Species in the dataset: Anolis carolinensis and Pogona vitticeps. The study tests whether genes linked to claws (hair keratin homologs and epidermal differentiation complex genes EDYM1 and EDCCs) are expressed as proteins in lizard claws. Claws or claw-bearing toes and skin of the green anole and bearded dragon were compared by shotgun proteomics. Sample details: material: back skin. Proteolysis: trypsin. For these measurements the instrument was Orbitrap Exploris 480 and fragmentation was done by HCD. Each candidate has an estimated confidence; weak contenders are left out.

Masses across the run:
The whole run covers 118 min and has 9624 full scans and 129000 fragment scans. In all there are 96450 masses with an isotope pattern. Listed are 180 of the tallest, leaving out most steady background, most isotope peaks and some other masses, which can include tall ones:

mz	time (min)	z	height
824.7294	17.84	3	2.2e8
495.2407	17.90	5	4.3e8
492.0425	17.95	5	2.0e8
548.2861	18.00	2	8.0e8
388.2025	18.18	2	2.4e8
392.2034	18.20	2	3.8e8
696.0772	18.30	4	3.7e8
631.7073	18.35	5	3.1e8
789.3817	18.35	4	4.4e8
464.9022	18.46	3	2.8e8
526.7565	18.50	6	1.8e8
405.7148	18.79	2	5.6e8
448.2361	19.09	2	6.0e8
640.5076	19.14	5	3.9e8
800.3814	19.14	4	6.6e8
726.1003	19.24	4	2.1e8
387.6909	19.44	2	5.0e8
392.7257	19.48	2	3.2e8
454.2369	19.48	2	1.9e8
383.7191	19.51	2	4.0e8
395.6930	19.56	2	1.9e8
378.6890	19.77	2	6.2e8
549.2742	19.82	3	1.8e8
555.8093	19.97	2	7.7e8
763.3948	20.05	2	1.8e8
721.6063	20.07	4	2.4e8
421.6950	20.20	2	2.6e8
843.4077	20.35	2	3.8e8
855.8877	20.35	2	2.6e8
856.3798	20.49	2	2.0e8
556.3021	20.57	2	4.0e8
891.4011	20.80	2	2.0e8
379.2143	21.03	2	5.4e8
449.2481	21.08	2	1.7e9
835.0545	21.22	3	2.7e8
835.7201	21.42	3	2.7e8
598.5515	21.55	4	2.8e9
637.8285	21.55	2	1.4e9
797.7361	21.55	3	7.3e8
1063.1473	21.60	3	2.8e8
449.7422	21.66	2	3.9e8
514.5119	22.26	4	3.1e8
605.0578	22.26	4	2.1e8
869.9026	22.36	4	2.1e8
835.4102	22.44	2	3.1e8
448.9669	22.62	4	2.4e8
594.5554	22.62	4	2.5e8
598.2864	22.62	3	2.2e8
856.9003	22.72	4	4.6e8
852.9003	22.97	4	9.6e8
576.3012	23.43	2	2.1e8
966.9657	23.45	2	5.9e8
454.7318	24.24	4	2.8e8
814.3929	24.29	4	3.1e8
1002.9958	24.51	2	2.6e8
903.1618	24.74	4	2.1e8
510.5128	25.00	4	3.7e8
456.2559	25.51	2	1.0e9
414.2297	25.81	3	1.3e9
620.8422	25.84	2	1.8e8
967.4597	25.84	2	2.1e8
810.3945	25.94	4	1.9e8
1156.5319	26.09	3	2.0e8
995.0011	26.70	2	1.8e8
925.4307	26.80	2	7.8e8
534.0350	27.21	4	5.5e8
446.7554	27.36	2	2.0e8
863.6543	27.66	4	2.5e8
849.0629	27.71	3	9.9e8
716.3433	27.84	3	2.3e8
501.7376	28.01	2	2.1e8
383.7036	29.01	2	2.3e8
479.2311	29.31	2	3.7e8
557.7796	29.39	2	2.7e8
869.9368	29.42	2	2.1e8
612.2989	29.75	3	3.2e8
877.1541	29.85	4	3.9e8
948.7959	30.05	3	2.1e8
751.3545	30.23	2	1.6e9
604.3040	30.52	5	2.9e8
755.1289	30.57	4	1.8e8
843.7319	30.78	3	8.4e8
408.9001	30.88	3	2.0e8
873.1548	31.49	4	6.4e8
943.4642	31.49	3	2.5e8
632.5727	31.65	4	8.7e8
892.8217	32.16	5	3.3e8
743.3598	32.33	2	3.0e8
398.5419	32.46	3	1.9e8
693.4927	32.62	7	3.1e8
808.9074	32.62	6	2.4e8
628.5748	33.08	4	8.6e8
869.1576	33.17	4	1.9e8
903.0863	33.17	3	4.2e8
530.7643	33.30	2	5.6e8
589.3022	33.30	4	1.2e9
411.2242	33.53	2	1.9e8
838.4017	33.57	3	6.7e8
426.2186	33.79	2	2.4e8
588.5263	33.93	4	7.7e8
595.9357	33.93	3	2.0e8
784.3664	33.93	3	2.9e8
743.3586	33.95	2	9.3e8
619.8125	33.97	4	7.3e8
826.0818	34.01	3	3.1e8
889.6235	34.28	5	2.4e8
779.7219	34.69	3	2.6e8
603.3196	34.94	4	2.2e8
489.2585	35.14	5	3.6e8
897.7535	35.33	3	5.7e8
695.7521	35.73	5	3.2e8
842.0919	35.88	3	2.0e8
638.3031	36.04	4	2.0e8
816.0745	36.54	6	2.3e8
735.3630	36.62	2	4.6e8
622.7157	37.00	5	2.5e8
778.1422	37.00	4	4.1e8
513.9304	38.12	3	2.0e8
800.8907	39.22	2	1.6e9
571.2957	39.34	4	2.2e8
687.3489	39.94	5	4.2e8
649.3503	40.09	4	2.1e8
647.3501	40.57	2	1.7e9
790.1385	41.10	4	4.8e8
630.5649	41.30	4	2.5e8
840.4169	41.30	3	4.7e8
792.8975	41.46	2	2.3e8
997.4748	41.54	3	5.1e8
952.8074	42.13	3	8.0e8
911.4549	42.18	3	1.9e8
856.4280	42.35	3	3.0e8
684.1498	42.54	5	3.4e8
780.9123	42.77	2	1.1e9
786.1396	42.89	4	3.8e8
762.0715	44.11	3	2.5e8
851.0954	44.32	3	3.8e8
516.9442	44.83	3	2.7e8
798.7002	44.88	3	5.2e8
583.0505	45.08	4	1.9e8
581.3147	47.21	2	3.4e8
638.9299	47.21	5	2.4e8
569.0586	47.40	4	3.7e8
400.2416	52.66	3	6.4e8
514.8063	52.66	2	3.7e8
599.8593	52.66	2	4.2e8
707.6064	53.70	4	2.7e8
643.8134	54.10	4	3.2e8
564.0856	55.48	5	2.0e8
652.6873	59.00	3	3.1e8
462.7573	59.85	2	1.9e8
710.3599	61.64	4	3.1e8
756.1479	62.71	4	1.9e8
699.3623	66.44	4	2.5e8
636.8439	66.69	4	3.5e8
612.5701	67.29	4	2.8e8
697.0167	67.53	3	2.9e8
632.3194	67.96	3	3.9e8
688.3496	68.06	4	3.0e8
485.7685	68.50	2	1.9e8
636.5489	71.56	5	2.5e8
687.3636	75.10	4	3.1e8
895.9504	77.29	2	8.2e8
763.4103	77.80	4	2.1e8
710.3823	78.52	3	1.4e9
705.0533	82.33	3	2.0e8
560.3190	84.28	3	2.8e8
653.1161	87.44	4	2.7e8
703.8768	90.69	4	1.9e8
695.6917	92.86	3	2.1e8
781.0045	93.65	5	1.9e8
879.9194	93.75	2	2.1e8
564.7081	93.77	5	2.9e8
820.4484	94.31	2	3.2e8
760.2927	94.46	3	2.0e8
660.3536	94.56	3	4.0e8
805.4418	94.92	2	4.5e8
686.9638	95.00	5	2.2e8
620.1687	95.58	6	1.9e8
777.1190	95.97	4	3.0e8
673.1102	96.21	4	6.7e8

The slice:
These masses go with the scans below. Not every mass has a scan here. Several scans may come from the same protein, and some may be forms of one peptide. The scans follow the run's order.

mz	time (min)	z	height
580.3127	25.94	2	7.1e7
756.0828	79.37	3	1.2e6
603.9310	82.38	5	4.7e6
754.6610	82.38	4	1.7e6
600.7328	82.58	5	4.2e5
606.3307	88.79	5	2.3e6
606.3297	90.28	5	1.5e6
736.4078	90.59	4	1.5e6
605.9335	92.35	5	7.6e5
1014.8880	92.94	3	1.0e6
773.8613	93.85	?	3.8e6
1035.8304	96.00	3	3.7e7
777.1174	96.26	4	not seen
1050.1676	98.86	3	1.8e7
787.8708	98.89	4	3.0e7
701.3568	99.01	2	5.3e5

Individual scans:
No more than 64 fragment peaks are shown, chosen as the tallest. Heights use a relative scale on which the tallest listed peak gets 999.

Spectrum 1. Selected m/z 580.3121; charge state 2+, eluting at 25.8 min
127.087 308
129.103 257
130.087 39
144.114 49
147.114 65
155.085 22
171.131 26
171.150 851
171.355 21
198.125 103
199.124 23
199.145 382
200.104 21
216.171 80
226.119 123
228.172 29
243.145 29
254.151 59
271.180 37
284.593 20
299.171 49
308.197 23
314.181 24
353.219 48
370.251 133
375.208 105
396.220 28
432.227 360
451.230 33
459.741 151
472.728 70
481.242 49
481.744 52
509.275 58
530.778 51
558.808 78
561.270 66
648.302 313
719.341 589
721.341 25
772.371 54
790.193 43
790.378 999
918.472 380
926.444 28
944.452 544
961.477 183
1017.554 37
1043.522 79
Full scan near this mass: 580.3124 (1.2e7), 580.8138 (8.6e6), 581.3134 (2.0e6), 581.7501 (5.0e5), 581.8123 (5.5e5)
Fragment assignments: y1 +K (147.114), y3 +PM (375.208), y4 +G (432.227), y5 +E (561.270), y6 +S (648.302), y7 +A (719.341), y8 +A (790.378), y9 +K[Carbamyl] (961.477), y9++ (481.242), y10++ +V (530.778), b2 +VV (199.145), b3 +K[Carbamyl] (370.251), y1-H2O (129.103), y1-NH3 (130.087), y8-H2O (772.371), y9-NH3 (944.452), y9-NH3++ (472.728), y10-NH3 (1043.522), b3-NH3 (353.219), a2 (171.150), K[Carbamyl]A internal (243.145), VK[Carbamyl] internal (271.180), K[Carbamyl]AA internal (314.181), y9++ isotope (481.744)
Best candidate: VVK[Carbamyl]AASEGPMK 0.90
From: Glyceraldehyde-3-phosphate dehydrogenase (GAPDH, A0A6J0UNX2)

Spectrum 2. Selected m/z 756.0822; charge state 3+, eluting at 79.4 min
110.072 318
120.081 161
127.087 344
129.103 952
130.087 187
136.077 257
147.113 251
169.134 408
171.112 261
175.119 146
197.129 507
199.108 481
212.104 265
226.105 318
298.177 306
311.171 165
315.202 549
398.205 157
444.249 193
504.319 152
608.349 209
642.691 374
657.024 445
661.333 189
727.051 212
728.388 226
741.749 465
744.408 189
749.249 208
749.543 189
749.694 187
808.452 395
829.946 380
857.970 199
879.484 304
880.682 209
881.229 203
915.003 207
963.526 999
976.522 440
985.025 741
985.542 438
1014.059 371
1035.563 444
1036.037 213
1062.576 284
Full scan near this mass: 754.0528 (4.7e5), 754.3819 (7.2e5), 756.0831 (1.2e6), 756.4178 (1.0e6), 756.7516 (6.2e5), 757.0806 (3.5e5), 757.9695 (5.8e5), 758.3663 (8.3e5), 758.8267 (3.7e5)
Fragment assignments: y1 +K (147.113), y3 +PA (315.202), y10++ (608.349), y14++ (808.452), y15++ +V (857.970), y16++ +N (915.003), y17++ +P (963.526), y17+++ (642.691), y18++ +T (1014.059), y19++ +P (1062.576), b17++ (976.522), y1-H2O (129.103), y1-NH3 (130.087), y3-NH3 (298.177), PNV internal (311.171), PNVS internal (398.205)
Best candidate: [Carbamyl]-VPTPNVSVVDLTC[Carbamidomethyl]RLEKPAK 0.25
From: Glyceraldehyde-3-phosphate dehydrogenase (GAPDH, A0A6J0UNX2), if the peptide is right

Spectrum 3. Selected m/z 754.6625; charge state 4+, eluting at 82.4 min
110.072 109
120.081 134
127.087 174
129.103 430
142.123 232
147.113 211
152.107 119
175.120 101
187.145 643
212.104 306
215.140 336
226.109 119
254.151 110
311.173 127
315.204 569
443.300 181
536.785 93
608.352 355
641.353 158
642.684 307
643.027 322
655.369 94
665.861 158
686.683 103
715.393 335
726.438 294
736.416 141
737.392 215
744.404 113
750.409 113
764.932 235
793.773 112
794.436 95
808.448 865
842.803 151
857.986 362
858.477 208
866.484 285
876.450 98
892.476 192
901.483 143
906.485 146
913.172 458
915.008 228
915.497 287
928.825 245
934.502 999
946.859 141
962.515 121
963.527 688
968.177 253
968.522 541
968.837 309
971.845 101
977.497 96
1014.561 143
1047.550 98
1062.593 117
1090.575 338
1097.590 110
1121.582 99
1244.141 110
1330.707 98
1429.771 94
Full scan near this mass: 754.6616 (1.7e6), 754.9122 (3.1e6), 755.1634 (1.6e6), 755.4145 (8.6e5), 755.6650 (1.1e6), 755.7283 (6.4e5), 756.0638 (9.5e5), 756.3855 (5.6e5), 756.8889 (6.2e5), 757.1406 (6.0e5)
Fragment assignments: y1 +K (147.113), y3 +PA (315.204), y4 +K (443.300), y10++ (608.352), y11 +D (1330.707), y11++ (665.861), y12 +V (1429.771), y12++ (715.393), y13++ +V (764.932), y14++ +S (808.448), y15++ +V (857.986), y16++ +N (915.008), y17++ +P (963.527), y17+++ (642.684), y19++ +PT (1062.593), y21+++ +RV (793.773), y22+++ +F (842.803), y23+++ +A (866.484), y24+++ +M[Oxidation] (915.497), y25+++ +G (934.502), y26+++ +T (968.177), b2 +LT (215.140), b8 (892.476), b10 +PT (1090.575), y1-H2O (129.103), y16-NH3++ (906.485), b3-H2O (254.151), b10-H2O++ (536.785), a2 (187.145), parent-NH3++++ (750.409), PN internal (212.104), PNV internal (311.173), imm F (120.081)
Best candidate: LTGM[Oxidation]AFRVPTPNVSVVDLTC[Carbamidomethyl]RLEKPAK 0.99
From: Glyceraldehyde-3-phosphate dehydrogenase (GAPDH, A0A6J0UNX2)

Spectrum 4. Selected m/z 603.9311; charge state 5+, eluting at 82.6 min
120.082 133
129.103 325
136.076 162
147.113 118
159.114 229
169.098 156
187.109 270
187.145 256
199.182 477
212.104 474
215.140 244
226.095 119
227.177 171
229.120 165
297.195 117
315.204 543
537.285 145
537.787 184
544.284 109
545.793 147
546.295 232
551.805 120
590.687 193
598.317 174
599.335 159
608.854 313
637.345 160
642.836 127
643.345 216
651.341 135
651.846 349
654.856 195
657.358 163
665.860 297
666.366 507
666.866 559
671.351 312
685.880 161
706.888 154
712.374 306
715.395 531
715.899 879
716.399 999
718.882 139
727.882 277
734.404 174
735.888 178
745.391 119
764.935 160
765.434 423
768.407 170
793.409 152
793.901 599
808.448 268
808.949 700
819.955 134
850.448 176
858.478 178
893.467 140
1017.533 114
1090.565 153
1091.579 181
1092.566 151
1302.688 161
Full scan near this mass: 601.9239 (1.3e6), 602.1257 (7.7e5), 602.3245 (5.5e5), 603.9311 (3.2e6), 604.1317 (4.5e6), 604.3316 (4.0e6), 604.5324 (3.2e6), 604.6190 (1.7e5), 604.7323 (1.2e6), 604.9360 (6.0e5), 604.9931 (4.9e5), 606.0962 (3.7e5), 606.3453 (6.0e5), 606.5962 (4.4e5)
The same neutral mass as scan 3, in a different charge state and at about the same time. Recurring here: scan 3's b2, b10, y1, y3, y11++, y12++, y13++ and y14++.
Fragment assignments: y1 +K (147.113), y3 +PA (315.204), y9++ (551.805), y11++ +DL (665.860), y12++ +V (715.395), y13++ +V (764.935), y14++ +S (808.448), b2 +LT (215.140), b7 (793.409), b10 +VPT (1090.565), b10++ (545.793), b12++ +PN (651.341), y1-H2O (129.103), y3-H2O (297.195), y10-H2O++ (599.335), y11-NH3++ (657.358), y12-NH3++ (706.888), b10-NH3++ (537.285), b12-NH3++ (642.836), b14-NH3++ (735.888), a2 (187.145), imm F (120.082), b10-NH3++ isotope (537.787), y12++ isotope (715.899), y12++ 2nd isotope (716.399)
Best candidate: LTGM[Oxidation]AFRVPTPNVSVVDLTC[Carbamidomethyl]RLEKPAK 0.90
From: Glyceraldehyde-3-phosphate dehydrogenase (GAPDH, A0A6J0UNX2)

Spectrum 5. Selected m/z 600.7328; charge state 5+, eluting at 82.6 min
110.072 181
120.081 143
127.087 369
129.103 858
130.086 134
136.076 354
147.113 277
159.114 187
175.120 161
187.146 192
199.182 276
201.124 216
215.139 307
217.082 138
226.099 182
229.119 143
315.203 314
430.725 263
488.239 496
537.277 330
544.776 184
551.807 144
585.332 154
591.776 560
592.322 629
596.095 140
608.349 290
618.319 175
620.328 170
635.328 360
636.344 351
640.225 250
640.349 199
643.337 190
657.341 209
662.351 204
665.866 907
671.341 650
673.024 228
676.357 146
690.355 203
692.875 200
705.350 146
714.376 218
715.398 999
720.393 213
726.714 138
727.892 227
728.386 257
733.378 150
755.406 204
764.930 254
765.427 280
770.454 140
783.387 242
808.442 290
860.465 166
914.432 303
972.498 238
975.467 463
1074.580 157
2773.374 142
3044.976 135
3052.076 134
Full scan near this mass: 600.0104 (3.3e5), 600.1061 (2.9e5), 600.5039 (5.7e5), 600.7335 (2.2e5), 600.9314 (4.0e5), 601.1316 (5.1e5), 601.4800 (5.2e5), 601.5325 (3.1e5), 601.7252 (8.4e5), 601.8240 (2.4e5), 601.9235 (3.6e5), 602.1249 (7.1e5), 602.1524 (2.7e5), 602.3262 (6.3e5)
Relative to scan 4, this peptide measures about 15.99 Da lighter. Recurring here: scan 4's b2, y1, y3, y9++, y11++, y12++, y13++ and y14++. Shifted by that mass, divided by the ion's charge: that scan's b10 to 1074.580, b12++ to 643.337.
Fragment assignments: y1 +K (147.113), y3 +PA (315.203), y9++ (551.807), y10++ +L (608.349), y11++ +D (665.866), y12++ +V (715.398), y13++ +V (764.930), y14++ +S (808.442), b2 +LT (215.139), b10 (1074.580), b12++ +PN (643.337), b13++ +V (692.875), y1-H2O (129.103), y1-NH3 (130.086), y2-NH3 (201.124), a2 (187.146), imm F (120.081), y13++ isotope (765.427)
Best candidate: LTGMAFRVPTPNVSVVDLTC[Carbamidomethyl]RLEKPAK 0.90
From: Glyceraldehyde-3-phosphate dehydrogenase (GAPDH, A0A6J0UNX2)

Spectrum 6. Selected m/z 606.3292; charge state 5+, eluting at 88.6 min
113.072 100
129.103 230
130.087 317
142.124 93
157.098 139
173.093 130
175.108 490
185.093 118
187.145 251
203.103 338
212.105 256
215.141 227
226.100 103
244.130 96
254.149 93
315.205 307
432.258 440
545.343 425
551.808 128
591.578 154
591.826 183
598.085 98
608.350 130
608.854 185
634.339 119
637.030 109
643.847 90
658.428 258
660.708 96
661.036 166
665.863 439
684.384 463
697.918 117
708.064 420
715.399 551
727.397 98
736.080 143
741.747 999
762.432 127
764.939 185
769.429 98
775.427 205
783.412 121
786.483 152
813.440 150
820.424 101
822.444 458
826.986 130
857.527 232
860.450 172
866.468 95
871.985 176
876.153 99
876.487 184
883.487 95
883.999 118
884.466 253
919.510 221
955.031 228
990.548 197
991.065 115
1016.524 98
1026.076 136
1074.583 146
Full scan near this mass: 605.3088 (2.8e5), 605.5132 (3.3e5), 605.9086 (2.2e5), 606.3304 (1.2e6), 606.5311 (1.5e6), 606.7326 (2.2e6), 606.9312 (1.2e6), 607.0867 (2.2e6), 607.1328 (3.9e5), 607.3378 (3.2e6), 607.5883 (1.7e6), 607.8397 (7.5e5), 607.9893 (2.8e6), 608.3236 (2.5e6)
Fragment assignments: y3 +PAK (315.205), y9++ (551.808), y10++ +L (608.350), y11++ +D (665.863), y12++ +V (715.399), y13++ +V (764.939), y14++ +S[Formyl] (822.444), y15++ +V (871.985), y24+++ (919.510), b2 +LT (215.141), b8 (876.487), b10 +PT (1074.583), y1-H2O (129.103), y1-NH3 (130.087), y14-H2O++ (813.440), b3-H2O (254.149), b12-H2O++ (634.339), a2 (187.145), y10++ isotope (608.854)
Best candidate: LTGMAFRVPTPNVS[Formyl]VVDLTC[Carbamidomethyl]RLEKPAK 0.40
From: Glyceraldehyde-3-phosphate dehydrogenase (GAPDH, A0A6J0UNX2), if the peptide is right

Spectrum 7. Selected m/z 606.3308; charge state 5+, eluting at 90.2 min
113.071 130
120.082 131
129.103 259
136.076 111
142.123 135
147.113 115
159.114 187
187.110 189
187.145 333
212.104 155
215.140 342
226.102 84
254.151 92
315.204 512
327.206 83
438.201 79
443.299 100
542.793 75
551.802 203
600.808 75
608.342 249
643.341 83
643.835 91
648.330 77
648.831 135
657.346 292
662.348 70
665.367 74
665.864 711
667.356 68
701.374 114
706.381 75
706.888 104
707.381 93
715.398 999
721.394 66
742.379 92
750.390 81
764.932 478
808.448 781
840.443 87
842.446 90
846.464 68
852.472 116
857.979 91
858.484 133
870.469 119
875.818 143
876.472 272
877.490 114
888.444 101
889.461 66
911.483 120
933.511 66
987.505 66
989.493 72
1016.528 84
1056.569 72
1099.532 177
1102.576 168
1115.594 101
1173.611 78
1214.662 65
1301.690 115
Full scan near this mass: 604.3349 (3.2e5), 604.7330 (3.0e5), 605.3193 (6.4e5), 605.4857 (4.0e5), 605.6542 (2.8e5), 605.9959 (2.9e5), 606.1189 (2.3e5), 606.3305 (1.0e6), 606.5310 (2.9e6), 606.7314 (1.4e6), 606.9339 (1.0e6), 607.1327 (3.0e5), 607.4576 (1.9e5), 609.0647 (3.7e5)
Against scan 5, this peptide measures about 27.99 Da heavier. Shared peaks include that scan's b2, y1, y3, y9++, y11++, y12++, y13++ and y14++. Shifted by that mass, divided by the ion's charge: scan 5's b10 to 1102.576, b12++ to 657.346.
Fragment assignments: y1 +K (147.113), y3 +PA (315.204), y4 +K (443.299), y9++ (551.802), y11++ +DL (665.864), y12++ +V (715.398), y13++ +V (764.932), y14++ +S (808.448), y15++ +V (857.979), y23+++ (875.818), b2 +LT (215.140), b8 (876.472), b10 +PT[Formyl] (1102.576), b12++ +PN (657.346), b14++ +VS (750.390), y1-H2O (129.103), y12-NH3++ (706.888), b3-H2O (254.151), b12-H2O++ (648.330), b12-NH3++ (648.831), a2 (187.145), VS-CO internal (159.114), VS internal (187.110), PN internal (212.104), PT[Formyl]PN internal (438.201), imm F (120.082), y15++ isotope (858.484)
Best candidate: LTGMAFRVPT[Formyl]PNVSVVDLTC[Carbamidomethyl]RLEKPAK 0.85
From: Glyceraldehyde-3-phosphate dehydrogenase (GAPDH, A0A6J0UNX2)

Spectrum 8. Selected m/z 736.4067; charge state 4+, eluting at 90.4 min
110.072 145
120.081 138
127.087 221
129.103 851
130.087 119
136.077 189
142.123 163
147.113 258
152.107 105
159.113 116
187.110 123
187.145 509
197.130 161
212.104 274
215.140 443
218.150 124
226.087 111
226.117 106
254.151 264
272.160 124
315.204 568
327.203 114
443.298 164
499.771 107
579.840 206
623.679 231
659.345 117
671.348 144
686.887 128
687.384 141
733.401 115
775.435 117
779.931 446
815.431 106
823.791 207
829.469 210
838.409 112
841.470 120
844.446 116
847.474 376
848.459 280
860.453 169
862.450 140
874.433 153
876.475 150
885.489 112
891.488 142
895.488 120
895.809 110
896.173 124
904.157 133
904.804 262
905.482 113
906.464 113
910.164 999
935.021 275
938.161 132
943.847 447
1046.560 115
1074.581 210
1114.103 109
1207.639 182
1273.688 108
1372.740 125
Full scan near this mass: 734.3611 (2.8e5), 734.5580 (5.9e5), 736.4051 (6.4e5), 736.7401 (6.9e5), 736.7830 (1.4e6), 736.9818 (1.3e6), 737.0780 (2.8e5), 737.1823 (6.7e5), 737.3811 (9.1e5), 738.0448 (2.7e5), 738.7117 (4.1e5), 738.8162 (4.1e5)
Relative to scan 5, this peptide measures about 57.03 Da lighter. Shared peaks include that scan's b2, b10, y1 and y3. Shifted by that mass, divided by the ion's charge: that scan's y10++ to 579.840, y12++ to 686.887, y14++ to 779.931.
Fragment assignments: y1 +K (147.113), y2 +A (218.150), y3 +P (315.204), y4 +K (443.298), y10++ (579.840), y11 +D (1273.688), y12 +V (1372.740), y12++ (686.887), y14++ +SV (779.931), y15++ +V (829.469), y17++ +PN (935.021), y17+++ (623.679), y22+++ (823.791), y23+++ +A (847.474), y25+++ +GM (910.164), y26+++ +T (943.847), b2 +LT (215.140), b3 +G (272.160), b8 (876.475), b10 +PT (1074.581), y1-H2O (129.103), y1-NH3 (130.087), b2-H2O (197.130), b3-H2O (254.151), a2 (187.145), VS-CO internal (159.113), VS internal (187.110), PN internal (212.104), imm F (120.081), y12++ isotope (687.384)
Best candidate: LTGMAFRVPTPNVSVVDLTCRLEKPAK 0.99
From: Glyceraldehyde-3-phosphate dehydrogenase (GAPDH, A0A6J0UNX2)

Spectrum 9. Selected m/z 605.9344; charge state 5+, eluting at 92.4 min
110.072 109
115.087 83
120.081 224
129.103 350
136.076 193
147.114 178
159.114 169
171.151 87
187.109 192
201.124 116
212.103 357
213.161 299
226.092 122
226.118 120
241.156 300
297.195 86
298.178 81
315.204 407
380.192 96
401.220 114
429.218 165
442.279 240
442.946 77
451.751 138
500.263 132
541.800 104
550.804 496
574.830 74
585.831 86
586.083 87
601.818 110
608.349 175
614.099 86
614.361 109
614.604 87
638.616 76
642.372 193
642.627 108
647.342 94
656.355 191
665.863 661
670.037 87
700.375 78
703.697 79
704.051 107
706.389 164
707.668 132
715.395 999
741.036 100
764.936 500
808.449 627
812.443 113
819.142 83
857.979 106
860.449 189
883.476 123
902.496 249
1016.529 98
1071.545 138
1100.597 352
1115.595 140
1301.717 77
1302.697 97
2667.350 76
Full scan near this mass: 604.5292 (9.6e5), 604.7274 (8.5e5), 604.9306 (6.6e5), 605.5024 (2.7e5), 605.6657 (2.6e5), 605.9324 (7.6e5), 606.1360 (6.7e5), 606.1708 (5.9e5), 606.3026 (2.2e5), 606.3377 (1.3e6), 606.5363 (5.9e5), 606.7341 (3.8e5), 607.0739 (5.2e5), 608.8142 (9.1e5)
Relative to scan 5, this peptide measures about 26.01 Da heavier. The peaks in common include scan 5's y1, y3, y10++, y11++, y12++, y13++ and y14++. Shifted by that mass, divided by the ion's charge: that scan's b10 to 1100.597, b12++ to 656.355.
Fragment assignments: y1 +K (147.114), y3 +PA (315.204), y10++ (608.349), y11++ +D (665.863), y12++ +V (715.395), y13++ +V (764.936), y14++ +S (808.449), y15++ +V (857.979), b2 +[Delta:H(2)C(2)]-LT (241.156), b3 +G (298.178), b4 +M (429.218), b5 +A (500.263), b8 +FRV (902.496), b8++ (451.751), b10 +PT (1100.597), b10++ (550.804), b12++ +PN (656.355), y1-H2O (129.103), y2-NH3 (201.124), y3-H2O (297.195), y12-H2O++ (706.389), b10-H2O++ (541.800), b12-H2O++ (647.342), a2 (213.161), VS-CO internal (159.114), VS internal (187.109), PN internal (212.103), imm F (120.081)
Best candidate: [Delta:H(2)C(2)]-LTGMAFRVPTPNVSVVDLTC[Carbamidomethyl]RLEKPAK 0.90
From: Glyceraldehyde-3-phosphate dehydrogenase (GAPDH, A0A6J0UNX2)

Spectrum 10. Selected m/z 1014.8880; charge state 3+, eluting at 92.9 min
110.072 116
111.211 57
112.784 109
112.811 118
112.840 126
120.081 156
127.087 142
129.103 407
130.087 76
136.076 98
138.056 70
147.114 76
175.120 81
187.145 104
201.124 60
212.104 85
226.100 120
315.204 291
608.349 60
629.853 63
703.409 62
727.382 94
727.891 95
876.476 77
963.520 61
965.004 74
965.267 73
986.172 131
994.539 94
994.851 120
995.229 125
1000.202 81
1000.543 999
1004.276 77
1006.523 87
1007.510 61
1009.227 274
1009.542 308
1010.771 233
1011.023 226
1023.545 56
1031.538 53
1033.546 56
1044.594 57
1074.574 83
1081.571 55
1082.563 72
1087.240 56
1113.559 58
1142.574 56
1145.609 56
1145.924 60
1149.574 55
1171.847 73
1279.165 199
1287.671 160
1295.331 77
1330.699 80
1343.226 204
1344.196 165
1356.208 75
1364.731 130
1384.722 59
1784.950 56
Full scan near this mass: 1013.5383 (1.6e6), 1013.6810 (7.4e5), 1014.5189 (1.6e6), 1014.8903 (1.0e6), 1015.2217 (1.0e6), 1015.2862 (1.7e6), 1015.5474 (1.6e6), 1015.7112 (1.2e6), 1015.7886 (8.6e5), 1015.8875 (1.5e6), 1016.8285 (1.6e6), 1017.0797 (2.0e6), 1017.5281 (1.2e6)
Fragment assignments: y1 +K (147.114), y3 +PA (315.204), y9 (1145.609), y10++ +L (629.853), b8 (876.476), b10 +PT (1074.574), b13 +PNV (1384.722), b17 (1784.950), b23++ (1279.165), b24++ +K[Carbamyl] (1364.731), y1-H2O (129.103), y1-NH3 (130.087), y2-NH3 (201.124), y12-H2O++ (727.891), b14-H2O++ (727.382), b21-NH3++ (1149.574), b24-NH3++ (1356.208), a2 (187.145), imm F (120.081)
Best candidate: LTGMAFRVPTPNVSVVDLTC[Carbamidomethyl]RLEK[Carbamyl]PAK 0.40
From: Glyceraldehyde-3-phosphate dehydrogenase (GAPDH, A0A6J0UNX2), if the peptide is right

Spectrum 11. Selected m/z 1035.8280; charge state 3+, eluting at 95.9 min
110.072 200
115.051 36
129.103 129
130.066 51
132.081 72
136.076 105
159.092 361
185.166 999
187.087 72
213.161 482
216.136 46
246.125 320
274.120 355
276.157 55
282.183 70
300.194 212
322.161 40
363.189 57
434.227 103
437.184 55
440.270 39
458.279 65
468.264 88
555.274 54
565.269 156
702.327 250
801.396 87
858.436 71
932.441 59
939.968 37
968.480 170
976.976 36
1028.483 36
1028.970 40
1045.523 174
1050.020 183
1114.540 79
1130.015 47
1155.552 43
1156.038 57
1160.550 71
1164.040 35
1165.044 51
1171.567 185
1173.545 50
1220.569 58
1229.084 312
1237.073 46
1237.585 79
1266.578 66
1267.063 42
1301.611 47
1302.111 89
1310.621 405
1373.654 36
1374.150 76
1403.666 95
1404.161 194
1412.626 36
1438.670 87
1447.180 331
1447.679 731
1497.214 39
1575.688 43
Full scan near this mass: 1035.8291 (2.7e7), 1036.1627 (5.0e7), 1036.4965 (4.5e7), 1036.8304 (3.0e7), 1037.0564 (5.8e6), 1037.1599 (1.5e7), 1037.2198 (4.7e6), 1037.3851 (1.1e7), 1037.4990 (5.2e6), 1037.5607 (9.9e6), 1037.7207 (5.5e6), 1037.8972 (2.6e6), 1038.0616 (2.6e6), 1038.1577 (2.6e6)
Fragment assignments: y2 +KE (276.157), y3 +S (363.189), y4 +A (434.227), y5 +M (565.269), y6 +H (702.327), y7 +V (801.396), y8 +M (932.441), y9 +L (1045.523), y10 +D (1160.550), y15++ (858.436), y16++ +Y (939.968), y17++ +G (968.480), y18++ +Y (1050.020), y19++ +E (1114.540), b2 +LV (213.161), b3 +S (300.194), b3-H2O (282.183), b4-H2O (468.264), a2 (185.166), SK internal (216.136), SW-CO internal (246.125), SW internal (274.120), SWY internal (437.184), imm H (110.072), imm Y (136.076), imm W (159.092)
Best candidate: LVSWYDNEYGYSNRVVDLMVHMASKE 0.99
From: Glyceraldehyde-3-phosphate dehydrogenase (GAPDH, A0A6J0UNX2)

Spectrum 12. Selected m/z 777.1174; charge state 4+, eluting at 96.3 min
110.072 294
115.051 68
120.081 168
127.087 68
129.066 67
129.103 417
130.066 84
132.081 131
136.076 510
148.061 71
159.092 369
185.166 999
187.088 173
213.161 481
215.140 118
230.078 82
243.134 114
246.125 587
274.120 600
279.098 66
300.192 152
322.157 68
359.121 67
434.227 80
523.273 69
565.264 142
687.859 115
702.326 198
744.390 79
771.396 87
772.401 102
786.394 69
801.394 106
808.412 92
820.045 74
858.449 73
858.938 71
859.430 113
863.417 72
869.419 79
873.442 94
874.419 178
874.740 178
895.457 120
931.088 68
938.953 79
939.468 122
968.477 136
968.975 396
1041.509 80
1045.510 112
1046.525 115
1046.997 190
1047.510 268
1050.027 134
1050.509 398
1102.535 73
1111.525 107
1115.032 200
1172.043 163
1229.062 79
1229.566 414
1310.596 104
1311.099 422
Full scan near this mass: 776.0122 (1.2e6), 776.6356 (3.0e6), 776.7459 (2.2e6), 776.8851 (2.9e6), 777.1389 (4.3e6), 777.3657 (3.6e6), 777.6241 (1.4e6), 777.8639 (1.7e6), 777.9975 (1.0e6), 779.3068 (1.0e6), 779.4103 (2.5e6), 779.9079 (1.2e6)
Same neutral mass as scan 11, in a different charge state and at about the same time. The peaks in common include that scan's y4, y5, y6, y7, y9, y15++, y17++ and y18++.
Fragment assignments: y1 +E (148.061), y4 +ASK (434.227), y5 +M (565.264), y6 +H (702.326), y7 +V (801.394), y9 +LM (1045.510), y15++ (858.449), y17++ +GY (968.477), y18++ +Y (1050.027), y21++ +DNE (1229.062), y22++ +Y (1310.596), b2 +LV (213.161), b3 +S (300.192), y2-NH3++ (130.066), y18-NH3++ (1041.509), a2 (185.166), DNE internal (359.121), imm H (110.072), imm Y (136.076), imm W (159.092)
Best candidate: LVSWYDNEYGYSNRVVDLMVHMASKE 0.99
From: Glyceraldehyde-3-phosphate dehydrogenase (GAPDH, A0A6J0UNX2)

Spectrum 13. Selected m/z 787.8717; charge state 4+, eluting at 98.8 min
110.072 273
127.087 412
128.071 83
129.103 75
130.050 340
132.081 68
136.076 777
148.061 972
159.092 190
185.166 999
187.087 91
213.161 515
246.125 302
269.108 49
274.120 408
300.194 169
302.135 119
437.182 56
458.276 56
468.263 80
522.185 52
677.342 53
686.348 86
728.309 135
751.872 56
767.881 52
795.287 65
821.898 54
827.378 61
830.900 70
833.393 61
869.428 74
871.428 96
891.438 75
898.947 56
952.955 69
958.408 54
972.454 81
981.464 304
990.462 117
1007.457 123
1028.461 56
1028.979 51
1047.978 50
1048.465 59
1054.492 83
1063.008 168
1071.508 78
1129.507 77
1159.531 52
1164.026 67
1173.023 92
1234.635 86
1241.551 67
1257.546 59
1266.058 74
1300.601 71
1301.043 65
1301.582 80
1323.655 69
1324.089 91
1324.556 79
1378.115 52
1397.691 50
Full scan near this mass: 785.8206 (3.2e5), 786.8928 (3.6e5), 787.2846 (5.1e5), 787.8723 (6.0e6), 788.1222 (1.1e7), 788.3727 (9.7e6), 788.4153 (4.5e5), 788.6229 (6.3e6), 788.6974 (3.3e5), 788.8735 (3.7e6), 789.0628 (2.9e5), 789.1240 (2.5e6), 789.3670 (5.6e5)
Fragment assignments: y1 +E (148.061), y18++ (1071.508), b2 +LV (213.161), b3 +S (300.194), b8 (1007.457), y1-H2O (130.050), y2-NH3 (302.135), y6-NH3 (728.309), y7-NH3 (827.378), y8-NH3 (958.408), y15-NH3++ (871.428), y16-NH3++ (952.955), y17-NH3++ (981.464), y18-NH3++ (1063.008), y21-H2O++ (1241.551), b4-H2O (468.263), a2 (185.166), SW-CO internal (246.125), HM internal (269.108), SW internal (274.120), SWY internal (437.182), YDNE internal (522.185), imm H (110.072), imm Y (136.076), imm W (159.092)
Best candidate: LVSWYDNEYGYSNRVVDLMVHMASK[Carbamyl]E 0.40
From: Glyceraldehyde-3-phosphate dehydrogenase (GAPDH, A0A6J0UNX2), if the peptide is right

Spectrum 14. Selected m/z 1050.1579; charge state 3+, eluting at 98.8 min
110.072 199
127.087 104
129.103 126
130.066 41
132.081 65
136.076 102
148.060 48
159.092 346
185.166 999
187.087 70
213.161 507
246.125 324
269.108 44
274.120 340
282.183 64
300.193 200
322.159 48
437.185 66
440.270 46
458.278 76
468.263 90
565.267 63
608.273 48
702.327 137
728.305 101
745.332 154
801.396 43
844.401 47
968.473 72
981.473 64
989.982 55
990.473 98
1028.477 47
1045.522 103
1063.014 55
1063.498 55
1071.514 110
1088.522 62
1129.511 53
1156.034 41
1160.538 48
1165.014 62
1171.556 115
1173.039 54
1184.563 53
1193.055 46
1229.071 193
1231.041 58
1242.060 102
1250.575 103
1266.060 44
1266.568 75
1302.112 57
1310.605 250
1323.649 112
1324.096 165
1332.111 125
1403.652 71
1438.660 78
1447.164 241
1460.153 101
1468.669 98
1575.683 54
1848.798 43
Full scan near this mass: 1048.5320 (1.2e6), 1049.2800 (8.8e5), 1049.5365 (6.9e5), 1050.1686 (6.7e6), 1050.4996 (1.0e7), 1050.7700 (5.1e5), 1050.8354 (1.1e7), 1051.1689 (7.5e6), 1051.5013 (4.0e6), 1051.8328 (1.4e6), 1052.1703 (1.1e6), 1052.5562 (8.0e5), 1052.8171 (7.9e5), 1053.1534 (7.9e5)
Fragment assignments: no assignments
Best candidate: no peptide assigned

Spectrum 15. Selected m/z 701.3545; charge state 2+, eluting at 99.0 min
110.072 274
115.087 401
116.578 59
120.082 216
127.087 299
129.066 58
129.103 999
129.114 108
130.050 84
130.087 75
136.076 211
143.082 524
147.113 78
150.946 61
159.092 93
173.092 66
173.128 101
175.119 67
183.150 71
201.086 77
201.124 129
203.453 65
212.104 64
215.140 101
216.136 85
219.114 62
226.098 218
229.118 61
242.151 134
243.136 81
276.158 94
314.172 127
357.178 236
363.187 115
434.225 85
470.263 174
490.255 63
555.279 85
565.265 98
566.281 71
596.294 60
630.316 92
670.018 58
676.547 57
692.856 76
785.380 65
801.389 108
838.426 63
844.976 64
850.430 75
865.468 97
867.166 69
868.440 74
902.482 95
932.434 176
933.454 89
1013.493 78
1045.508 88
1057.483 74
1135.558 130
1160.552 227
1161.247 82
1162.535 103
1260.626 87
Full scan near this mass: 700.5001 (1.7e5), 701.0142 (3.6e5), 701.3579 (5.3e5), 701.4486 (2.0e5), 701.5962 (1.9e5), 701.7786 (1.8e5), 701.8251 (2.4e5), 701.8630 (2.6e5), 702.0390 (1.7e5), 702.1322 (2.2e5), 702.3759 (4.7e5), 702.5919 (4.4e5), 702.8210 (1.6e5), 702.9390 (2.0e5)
Relative to scan 12, this peptide measures about 1703.75 Da lighter. Shared peaks include that scan's y4, y5, y7 and y9.
Fragment assignments: y2 +KE (276.158), y3 +S (363.187), y4 +A (434.225), y5 +M (565.265), y7 +VH (801.389), y8 +M (932.434), y9 +L (1045.508), y10 +D (1160.552), y11++ +V (630.316), b1 +[Carbamyl]-V (143.082), b2 +V (242.151), b3 +D (357.178), b4 +L (470.263), y1-H2O (130.050), a1 (115.087), imm H (110.072)
Best candidate: [Carbamyl]-VVDLMVHMASKE 0.90
From: Glyceraldehyde-3-phosphate dehydrogenase (GAPDH, A0A6J0UNX2)

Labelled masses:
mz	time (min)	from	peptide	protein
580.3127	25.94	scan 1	VVK[Carbamyl]AASEGPMK	GAPDH
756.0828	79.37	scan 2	[Carbamyl]-VPTPNVSVVDLTC[Carbamidomethyl]RLEKPAK (only a guess)	GAPDH, if the peptide is right
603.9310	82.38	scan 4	LTGM[Oxidation]AFRVPTPNVSVVDLTC[Carbamidomethyl]RLEKPAK	GAPDH
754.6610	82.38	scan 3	LTGM[Oxidation]AFRVPTPNVSVVDLTC[Carbamidomethyl]RLEKPAK	GAPDH
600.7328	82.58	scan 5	LTGMAFRVPTPNVSVVDLTC[Carbamidomethyl]RLEKPAK	GAPDH
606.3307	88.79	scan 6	LTGMAFRVPTPNVS[Formyl]VVDLTC[Carbamidomethyl]RLEKPAK (only a guess)	GAPDH, if the peptide is right
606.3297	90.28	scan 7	LTGMAFRVPT[Formyl]PNVSVVDLTC[Carbamidomethyl]RLEKPAK	GAPDH
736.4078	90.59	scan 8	LTGMAFRVPTPNVSVVDLTCRLEKPAK	GAPDH
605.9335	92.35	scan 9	[Delta:H(2)C(2)]-LTGMAFRVPTPNVSVVDLTC[Carbamidomethyl]RLEKPAK	GAPDH
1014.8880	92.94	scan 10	LTGMAFRVPTPNVSVVDLTC[Carbamidomethyl]RLEK[Carbamyl]PAK (only a guess)	GAPDH, if the peptide is right
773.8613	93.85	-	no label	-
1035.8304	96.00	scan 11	LVSWYDNEYGYSNRVVDLMVHMASKE	GAPDH
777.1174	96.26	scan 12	LVSWYDNEYGYSNRVVDLMVHMASKE	GAPDH
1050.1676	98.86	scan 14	no label	-
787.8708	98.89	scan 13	LVSWYDNEYGYSNRVVDLMVHMASK[Carbamyl]E (only a guess)	GAPDH, if the peptide is right
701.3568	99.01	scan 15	[Carbamyl]-VVDLMVHMASKE	GAPDH

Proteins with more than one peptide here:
- Scans 1, 3, 4, 5, 7, 8, 9, 11, 12 and 15: 4 peptides of Glyceraldehyde-3-phosphate dehydrogenase (GAPDH, A0A6J0UNX2). These scans cover residues 226-252, 259-269 and 308-333 of its 333 residues. Scans 2, 6, 10 and 13 may belong here too.